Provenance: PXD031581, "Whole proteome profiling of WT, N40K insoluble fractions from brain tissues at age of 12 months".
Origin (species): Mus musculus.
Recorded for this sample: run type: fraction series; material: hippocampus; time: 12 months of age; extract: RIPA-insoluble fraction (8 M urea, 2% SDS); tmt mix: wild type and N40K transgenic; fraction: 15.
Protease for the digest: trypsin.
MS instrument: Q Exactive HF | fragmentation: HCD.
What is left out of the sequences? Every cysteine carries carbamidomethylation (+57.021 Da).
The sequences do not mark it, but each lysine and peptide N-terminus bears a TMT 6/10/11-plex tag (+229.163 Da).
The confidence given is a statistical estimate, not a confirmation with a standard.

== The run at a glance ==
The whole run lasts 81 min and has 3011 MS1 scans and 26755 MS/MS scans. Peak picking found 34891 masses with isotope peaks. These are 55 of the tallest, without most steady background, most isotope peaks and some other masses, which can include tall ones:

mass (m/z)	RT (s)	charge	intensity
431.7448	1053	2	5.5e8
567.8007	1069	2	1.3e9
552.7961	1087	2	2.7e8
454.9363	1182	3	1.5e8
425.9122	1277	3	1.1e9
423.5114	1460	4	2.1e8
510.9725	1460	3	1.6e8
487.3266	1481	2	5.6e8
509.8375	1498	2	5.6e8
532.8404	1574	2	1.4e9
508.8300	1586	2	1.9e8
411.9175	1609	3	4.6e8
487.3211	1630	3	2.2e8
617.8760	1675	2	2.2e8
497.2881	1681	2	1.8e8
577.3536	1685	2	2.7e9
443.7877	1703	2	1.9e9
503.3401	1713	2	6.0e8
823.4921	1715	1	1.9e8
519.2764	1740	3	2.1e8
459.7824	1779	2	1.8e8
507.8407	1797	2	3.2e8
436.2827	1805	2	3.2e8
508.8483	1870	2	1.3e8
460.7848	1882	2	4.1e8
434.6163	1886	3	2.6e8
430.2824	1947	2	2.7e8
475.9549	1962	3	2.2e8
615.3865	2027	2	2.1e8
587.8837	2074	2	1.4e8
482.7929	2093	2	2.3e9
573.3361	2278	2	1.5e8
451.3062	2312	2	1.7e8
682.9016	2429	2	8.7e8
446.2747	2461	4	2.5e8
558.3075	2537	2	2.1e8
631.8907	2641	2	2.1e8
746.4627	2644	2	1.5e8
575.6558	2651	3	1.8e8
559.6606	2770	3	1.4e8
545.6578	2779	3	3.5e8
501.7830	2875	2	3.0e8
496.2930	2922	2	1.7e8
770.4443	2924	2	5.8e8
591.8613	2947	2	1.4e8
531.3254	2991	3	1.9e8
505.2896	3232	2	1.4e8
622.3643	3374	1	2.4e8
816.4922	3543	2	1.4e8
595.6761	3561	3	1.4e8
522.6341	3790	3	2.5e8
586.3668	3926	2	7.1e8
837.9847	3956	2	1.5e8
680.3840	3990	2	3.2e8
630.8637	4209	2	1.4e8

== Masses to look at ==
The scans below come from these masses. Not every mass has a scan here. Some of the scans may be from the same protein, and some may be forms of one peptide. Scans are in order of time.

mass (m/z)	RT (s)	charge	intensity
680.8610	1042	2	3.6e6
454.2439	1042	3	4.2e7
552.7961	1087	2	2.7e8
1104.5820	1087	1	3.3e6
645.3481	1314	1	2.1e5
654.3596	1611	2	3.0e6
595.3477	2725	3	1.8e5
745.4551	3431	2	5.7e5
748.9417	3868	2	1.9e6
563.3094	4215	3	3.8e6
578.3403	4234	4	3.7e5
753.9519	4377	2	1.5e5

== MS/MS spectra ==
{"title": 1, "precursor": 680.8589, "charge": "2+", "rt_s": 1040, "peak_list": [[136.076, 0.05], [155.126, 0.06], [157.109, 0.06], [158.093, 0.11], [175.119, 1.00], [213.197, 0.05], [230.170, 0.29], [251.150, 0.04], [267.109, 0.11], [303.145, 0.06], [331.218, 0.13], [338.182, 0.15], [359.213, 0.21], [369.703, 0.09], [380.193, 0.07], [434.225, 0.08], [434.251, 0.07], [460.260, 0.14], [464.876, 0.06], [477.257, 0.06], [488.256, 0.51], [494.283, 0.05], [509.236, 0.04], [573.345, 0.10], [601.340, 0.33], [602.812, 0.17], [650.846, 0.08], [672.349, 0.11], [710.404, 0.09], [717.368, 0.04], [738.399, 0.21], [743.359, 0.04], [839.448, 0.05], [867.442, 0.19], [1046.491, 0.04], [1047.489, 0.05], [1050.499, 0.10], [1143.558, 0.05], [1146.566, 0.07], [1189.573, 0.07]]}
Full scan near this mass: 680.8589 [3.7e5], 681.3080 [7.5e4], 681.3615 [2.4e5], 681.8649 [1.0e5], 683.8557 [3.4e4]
Proposed peptide: EEIHEYRR (confidence 90%)
Peak assignments: [(175.12, "y1 +R"), (331.22, "y2 +R"), (494.28, "y3 +Y"), (359.21, "b1 +E"), (488.26, "b2 +E"), (601.34, "b3 +I"), (738.40, "b4 +H"), (369.70, "b4++"), (867.44, "b5 +E"), (434.23, "b5++"), (157.11, "y1-H2O"), (158.09, "y1-NH3"), (477.26, "y3-NH3"), (743.36, "y5-NH3"), (460.26, "a2"), (573.35, "a3"), (710.40, "a4"), (839.45, "a5"), (672.35, "precursor-NH3++"), (251.15, "internal-IH"), (267.11, "internal-HE"), (380.19, "internal-EIH"), (509.24, "internal-EIHE"), (136.08, "imm. Y"), (230.17, "whole tag")]

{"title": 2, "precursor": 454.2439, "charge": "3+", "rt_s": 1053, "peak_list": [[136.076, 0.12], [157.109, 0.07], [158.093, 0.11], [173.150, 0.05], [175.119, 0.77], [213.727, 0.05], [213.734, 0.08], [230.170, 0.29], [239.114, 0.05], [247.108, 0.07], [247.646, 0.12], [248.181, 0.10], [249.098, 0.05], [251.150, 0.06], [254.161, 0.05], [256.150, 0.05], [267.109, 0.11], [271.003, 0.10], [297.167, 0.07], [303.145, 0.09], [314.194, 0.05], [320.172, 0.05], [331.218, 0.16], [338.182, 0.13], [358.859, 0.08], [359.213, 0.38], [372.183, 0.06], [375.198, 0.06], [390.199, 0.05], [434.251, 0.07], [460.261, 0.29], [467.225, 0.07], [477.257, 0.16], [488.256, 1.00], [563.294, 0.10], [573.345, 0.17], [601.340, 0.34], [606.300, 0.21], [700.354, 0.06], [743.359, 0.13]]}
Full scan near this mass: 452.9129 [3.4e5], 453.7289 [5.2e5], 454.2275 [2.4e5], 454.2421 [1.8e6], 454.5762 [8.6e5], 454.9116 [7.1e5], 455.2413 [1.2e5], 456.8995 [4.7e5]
The same neutral mass as scan 1, in a different charge state and at about the same time. Shared peaks include scan 1's b1, b2, b3, y1 and y2.
Proposed peptide: EEIHEYRR (confidence 99%)
Peak assignments: [(175.12, "y1 +R"), (331.22, "y2 +R"), (247.65, "y3++ +Y"), (359.21, "b1 +E"), (488.26, "b2 +E"), (601.34, "b3 +I"), (157.11, "y1-H2O"), (158.09, "y1-NH3"), (314.19, "y2-NH3"), (477.26, "y3-NH3"), (606.30, "y4-NH3"), (743.36, "y5-NH3"), (372.18, "y5-NH3++"), (460.26, "a2"), (573.35, "a3"), (239.11, "internal-HE-CO"), (249.10, "internal-HE-H2O"), (251.15, "internal-IH"), (267.11, "internal-HE"), (320.17, "internal-YR"), (136.08, "imm. Y"), (230.17, "whole tag")]

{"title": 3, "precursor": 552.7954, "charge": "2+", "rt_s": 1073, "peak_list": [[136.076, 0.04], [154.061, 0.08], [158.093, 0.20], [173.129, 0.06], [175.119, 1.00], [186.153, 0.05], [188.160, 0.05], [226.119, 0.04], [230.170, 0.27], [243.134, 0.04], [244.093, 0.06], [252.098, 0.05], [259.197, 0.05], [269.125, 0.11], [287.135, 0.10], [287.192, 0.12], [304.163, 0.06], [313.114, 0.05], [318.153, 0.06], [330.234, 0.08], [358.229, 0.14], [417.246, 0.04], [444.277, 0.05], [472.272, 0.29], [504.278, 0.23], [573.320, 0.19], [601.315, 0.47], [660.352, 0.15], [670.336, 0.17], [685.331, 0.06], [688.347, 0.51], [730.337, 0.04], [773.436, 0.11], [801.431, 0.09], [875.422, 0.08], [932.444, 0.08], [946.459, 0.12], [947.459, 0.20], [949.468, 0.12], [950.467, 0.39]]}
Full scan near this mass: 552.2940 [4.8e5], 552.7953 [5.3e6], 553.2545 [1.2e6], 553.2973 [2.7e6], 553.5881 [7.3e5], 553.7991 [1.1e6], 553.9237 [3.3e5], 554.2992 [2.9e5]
Proposed peptide: GANESLER (confidence 99%)
Peak assignments: [(175.12, "y1 +R"), (304.16, "y2 +E"), (417.25, "y3 +L"), (504.28, "y4 +S"), (287.19, "b1 +G"), (358.23, "b2 +A"), (472.27, "b3 +N"), (601.32, "b4 +E"), (688.35, "b5 +S"), (801.43, "b6 +L"), (158.09, "y1-NH3"), (287.14, "y2-NH3"), (730.34, "y6-NH3"), (670.34, "b5-H2O"), (259.20, "a1"), (330.23, "a2"), (444.28, "a3"), (573.32, "a4"), (660.35, "a5"), (773.44, "a6"), (243.13, "internal-LE"), (244.09, "internal-NE"), (230.17, "whole tag")]

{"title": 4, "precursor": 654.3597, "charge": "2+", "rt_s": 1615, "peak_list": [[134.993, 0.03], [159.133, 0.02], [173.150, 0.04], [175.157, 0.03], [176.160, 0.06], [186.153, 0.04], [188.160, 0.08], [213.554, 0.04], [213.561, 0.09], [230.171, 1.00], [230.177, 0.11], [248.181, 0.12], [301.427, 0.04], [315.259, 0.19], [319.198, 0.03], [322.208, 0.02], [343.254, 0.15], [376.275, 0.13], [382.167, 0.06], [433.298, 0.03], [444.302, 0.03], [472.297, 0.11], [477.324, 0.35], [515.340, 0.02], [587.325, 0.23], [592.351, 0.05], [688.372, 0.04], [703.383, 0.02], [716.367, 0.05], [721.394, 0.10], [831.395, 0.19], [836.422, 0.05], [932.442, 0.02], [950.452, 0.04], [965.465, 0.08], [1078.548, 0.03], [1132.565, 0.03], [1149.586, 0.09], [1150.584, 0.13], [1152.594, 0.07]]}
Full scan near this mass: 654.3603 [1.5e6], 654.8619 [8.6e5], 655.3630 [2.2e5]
Proposed peptide: ELDEESK (confidence 45%); alternatively LEDEESK (confidence 45%)
Peak assignments (first sequence): [(376.28, "y1 +K"), (592.35, "y3 +ES"), (721.39, "y4 +E"), (836.42, "y5 +D"), (472.30, "b2 +EL"), (587.33, "b3 +D"), (716.37, "b4 +E"), (932.44, "b6 +ES"), (703.38, "y4-H2O"), (444.30, "a2"), (688.37, "a4"), (230.17, "whole tag")]

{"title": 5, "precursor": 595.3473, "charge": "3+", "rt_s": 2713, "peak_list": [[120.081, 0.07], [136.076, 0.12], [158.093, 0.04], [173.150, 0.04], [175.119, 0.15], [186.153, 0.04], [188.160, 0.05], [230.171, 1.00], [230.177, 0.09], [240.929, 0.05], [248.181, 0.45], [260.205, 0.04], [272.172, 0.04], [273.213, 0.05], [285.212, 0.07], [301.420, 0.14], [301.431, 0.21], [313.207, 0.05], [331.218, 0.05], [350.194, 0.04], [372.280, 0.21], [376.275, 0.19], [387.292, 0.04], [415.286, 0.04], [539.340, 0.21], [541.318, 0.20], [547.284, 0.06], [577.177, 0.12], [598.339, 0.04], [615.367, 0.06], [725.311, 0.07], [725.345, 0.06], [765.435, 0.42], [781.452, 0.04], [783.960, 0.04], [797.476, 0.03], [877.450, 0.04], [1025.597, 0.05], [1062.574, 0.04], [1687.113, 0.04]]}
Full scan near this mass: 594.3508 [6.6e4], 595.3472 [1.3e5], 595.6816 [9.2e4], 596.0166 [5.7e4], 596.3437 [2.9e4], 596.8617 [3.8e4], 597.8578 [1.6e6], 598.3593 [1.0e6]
Proposed peptide: none found

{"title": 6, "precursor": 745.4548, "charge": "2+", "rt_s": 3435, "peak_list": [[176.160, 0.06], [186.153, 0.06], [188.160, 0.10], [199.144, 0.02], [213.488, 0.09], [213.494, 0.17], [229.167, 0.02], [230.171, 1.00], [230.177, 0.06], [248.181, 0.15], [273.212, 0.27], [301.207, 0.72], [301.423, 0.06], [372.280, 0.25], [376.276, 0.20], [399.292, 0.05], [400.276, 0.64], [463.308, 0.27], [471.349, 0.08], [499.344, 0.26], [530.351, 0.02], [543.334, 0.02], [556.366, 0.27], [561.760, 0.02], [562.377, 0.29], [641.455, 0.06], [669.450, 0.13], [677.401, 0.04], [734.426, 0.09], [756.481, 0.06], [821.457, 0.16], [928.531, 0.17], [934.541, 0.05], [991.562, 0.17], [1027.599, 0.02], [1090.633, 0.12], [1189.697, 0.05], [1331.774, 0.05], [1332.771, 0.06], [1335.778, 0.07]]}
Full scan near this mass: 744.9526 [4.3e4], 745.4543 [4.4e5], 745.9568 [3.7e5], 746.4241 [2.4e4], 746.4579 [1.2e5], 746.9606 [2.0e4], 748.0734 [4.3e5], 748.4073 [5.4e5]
Proposed peptide: AVVGLSGDVSK (confidence 99%)
Peak assignments: [(376.28, "y1 +K"), (463.31, "y2 +S"), (562.38, "y3 +V"), (677.40, "y4 +D"), (734.43, "y5 +G"), (821.46, "y6 +S"), (934.54, "y7 +L"), (991.56, "y8 +G"), (1090.63, "y9 +V"), (1189.70, "y10 +V"), (301.21, "b1 +A"), (400.28, "b2 +V"), (499.34, "b3 +V"), (556.37, "b4 +G"), (669.45, "b5 +L"), (756.48, "b6 +S"), (928.53, "b8 +GD"), (1027.60, "b9 +V"), (273.21, "a1"), (372.28, "a2"), (471.35, "a3"), (641.46, "a5"), (199.14, "internal-VV"), (230.17, "whole tag")]

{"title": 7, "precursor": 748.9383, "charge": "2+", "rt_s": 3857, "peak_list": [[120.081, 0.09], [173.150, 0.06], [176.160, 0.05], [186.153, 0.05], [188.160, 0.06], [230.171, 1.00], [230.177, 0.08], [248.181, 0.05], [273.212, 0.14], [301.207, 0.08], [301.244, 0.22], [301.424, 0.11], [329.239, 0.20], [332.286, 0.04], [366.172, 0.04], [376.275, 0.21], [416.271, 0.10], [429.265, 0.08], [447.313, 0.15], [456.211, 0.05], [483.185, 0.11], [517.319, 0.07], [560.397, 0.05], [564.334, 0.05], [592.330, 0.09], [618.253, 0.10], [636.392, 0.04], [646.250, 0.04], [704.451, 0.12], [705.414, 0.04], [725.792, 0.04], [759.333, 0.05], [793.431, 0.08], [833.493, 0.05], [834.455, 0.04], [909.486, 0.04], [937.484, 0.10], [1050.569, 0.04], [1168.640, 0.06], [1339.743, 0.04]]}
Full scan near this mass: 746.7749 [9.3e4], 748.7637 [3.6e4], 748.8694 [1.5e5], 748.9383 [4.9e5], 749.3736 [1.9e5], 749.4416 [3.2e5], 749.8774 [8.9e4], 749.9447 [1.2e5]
Proposed peptide: VSTFEGSLAK (confidence 99%)
Peak assignments: [(376.28, "y1 +K"), (447.31, "y2 +A"), (560.40, "y3 +L"), (704.45, "y5 +GS"), (833.49, "y6 +E"), (1168.64, "y9 +STF"), (329.24, "b1 +V"), (416.27, "b2 +S"), (517.32, "b3 +T"), (793.43, "b5 +FE"), (937.48, "b7 +GS"), (1050.57, "b8 +L"), (301.24, "a1"), (909.49, "a7"), (120.08, "imm. F"), (230.17, "whole tag")]

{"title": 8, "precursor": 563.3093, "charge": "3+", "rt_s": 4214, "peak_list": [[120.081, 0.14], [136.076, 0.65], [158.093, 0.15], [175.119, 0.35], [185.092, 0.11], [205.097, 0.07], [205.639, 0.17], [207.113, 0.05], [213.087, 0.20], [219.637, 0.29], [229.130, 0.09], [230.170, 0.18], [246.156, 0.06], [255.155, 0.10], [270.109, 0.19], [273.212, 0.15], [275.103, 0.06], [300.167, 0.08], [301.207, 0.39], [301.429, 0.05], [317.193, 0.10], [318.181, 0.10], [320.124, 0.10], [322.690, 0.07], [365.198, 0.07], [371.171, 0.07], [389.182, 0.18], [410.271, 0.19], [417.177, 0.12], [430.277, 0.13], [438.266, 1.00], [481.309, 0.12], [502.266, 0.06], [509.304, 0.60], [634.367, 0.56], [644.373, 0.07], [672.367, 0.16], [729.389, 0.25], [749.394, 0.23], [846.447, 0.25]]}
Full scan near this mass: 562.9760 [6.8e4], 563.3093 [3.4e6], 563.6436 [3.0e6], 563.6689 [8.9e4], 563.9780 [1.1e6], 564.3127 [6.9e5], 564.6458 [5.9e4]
Proposed peptide: AHAYGLPDGFLAAR (confidence 99%)
Peak assignments: [(175.12, "y1 +R"), (246.16, "y2 +A"), (317.19, "y3 +A"), (430.28, "y4 +L"), (634.37, "y6 +GF"), (749.39, "y7 +D"), (846.45, "y8 +P"), (301.21, "b1 +A"), (438.27, "b2 +H"), (219.64, "b2++"), (509.30, "b3 +A"), (255.16, "b3++"), (672.37, "b4 +Y"), (729.39, "b5 +G"), (365.20, "b5++"), (158.09, "y1-NH3"), (229.13, "y2-NH3"), (300.17, "y3-NH3"), (273.21, "a1"), (410.27, "a2"), (481.31, "a3"), (644.37, "a4"), (185.09, "internal-PD-CO"), (205.10, "internal-GF"), (213.09, "internal-PD"), (270.11, "internal-PDG"), (318.18, "internal-GFL"), (320.12, "internal-DGF"), (417.18, "internal-PDGF"), (120.08, "imm. F"), (136.08, "imm. Y"), (230.17, "whole tag")]

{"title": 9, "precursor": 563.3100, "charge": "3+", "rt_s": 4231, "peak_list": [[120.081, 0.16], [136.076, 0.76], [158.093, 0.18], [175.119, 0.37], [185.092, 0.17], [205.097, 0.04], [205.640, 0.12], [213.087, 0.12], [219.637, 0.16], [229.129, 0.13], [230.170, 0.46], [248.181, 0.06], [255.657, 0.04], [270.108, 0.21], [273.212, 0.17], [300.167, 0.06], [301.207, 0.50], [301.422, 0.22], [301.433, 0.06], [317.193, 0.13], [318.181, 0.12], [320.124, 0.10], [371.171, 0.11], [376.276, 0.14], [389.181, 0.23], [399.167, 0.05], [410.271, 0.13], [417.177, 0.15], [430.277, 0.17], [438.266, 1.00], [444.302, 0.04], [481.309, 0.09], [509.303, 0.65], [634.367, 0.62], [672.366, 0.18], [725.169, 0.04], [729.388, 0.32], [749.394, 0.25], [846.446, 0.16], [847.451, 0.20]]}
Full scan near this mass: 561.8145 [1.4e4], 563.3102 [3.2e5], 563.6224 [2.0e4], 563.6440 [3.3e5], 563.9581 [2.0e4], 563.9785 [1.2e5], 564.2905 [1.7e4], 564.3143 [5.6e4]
Same precursor as scan 8 and at about the same time. The peaks in common include scan 8's b4, b5, y1, y3, y4, y6, y7 and y8.
Proposed peptide: AHAYGLPDGFLAAR (confidence 99%)
Peak assignments: [(175.12, "y1 +R"), (317.19, "y3 +AA"), (430.28, "y4 +L"), (634.37, "y6 +GF"), (749.39, "y7 +D"), (846.45, "y8 +P"), (301.21, "b1 +A"), (438.27, "b2 +H"), (219.64, "b2++"), (509.30, "b3 +A"), (672.37, "b4 +Y"), (729.39, "b5 +G"), (158.09, "y1-NH3"), (229.13, "y2-NH3"), (300.17, "y3-NH3"), (273.21, "a1"), (410.27, "a2"), (481.31, "a3"), (185.09, "internal-PD-CO"), (205.10, "internal-GF"), (213.09, "internal-PD"), (270.11, "internal-PDG"), (318.18, "internal-GFL"), (320.12, "internal-DGF"), (417.18, "internal-PDGF"), (120.08, "imm. F"), (136.08, "imm. Y"), (230.17, "whole tag")]

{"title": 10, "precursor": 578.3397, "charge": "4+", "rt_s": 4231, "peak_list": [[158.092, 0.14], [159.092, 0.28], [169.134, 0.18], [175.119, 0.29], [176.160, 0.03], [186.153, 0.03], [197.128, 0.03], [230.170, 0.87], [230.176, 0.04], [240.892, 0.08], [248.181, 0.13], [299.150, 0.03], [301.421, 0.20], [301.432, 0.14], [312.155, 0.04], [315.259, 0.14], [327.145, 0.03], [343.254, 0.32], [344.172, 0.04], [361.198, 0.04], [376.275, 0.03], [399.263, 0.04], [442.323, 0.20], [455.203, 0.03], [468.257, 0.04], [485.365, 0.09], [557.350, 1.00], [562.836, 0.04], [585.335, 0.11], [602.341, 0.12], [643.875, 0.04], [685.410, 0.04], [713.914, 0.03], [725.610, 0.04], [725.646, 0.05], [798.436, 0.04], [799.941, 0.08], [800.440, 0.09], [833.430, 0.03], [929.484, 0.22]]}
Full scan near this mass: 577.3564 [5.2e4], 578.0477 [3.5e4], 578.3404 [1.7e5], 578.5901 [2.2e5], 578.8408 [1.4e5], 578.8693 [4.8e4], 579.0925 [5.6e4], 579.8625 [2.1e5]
Proposed peptide: LVDPVDRKPTEIQWR (confidence 99%)
Peak assignments: [(175.12, "y1 +R"), (361.20, "y2 +W"), (602.34, "y4 +IQ"), (929.48, "y7 +PTE"), (643.88, "y8++ +K"), (585.34, "y12+++"), (343.25, "b1 +L"), (442.32, "b2 +V"), (557.35, "b3 +D"), (158.09, "y1-NH3"), (344.17, "y2-NH3"), (315.26, "a1"), (169.13, "internal-PV-CO"), (197.13, "internal-PV"), (312.16, "internal-VDP"), (468.26, "internal-PVDR"), (685.41, "internal-KPTE"), (159.09, "imm. W"), (230.17, "whole tag")]

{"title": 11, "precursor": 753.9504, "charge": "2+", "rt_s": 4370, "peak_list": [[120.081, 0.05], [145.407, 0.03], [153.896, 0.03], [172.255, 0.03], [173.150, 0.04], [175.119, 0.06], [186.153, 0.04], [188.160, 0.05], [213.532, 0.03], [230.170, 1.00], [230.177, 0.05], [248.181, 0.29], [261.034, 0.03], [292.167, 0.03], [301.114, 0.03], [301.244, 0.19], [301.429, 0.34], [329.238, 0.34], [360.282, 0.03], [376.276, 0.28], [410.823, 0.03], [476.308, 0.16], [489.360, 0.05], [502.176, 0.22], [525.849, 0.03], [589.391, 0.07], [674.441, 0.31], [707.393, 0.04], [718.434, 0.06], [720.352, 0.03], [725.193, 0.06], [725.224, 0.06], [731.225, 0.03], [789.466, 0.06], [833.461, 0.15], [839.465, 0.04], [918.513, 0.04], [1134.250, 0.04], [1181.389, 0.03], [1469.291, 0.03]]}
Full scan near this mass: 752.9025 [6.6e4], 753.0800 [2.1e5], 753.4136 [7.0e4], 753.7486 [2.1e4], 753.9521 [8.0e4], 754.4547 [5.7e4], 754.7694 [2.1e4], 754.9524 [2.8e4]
Proposed peptide: VFLEN[Deamidated]GQIK (confidence 99%)
Peak assignments: [(376.28, "y1 +K"), (489.36, "y2 +I"), (674.44, "y4 +GQ"), (789.47, "y5 +N[Deamidated]"), (918.51, "y6 +E"), (329.24, "b1 +V"), (476.31, "b2 +F"), (589.39, "b3 +L"), (718.43, "b4 +E"), (833.46, "b5 +N[Deamidated]"), (301.24, "a1"), (301.11, "internal-N[Deamidated]GQ"), (120.08, "imm. F"), (230.17, "whole tag")]

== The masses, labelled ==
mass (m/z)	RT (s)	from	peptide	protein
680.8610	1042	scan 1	EEIHEYRR	Ina
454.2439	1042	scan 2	EEIHEYRR	Ina
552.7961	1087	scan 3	GANESLER	Ina
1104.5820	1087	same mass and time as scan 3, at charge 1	GANESLER	Ina
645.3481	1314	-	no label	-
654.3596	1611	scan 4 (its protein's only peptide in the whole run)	ELDEESK (only a guess)	Spop, if the peptide is right (rests on one peptide)
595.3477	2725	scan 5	no label	-
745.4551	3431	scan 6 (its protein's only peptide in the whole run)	AVVGLSGDVSK	Vps8 (rests on one peptide)
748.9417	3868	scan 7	VSTFEGSLAK	Frmpd3
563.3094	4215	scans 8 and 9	AHAYGLPDGFLAAR	Frmpd3
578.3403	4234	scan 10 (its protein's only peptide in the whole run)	LVDPVDRKPTEIQWR	Mrpl24 (rests on one peptide)
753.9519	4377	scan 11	VFLEN[Deamidated]GQIK	Frmpd3

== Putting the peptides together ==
- Scans 1, 2 and 3: 2 peptides of Alpha-internexin (Ina, P46660). These scans cover residues 310-317 and 331-338 of its 501 residues.
- Scans 7, 8, 9 and 11: 3 peptides of Frmpd3 (Frmpd3, A0A3G0YW97). These scans cover residues 154-162, 1574-1583 and 1589-1602 of its 1777 residues.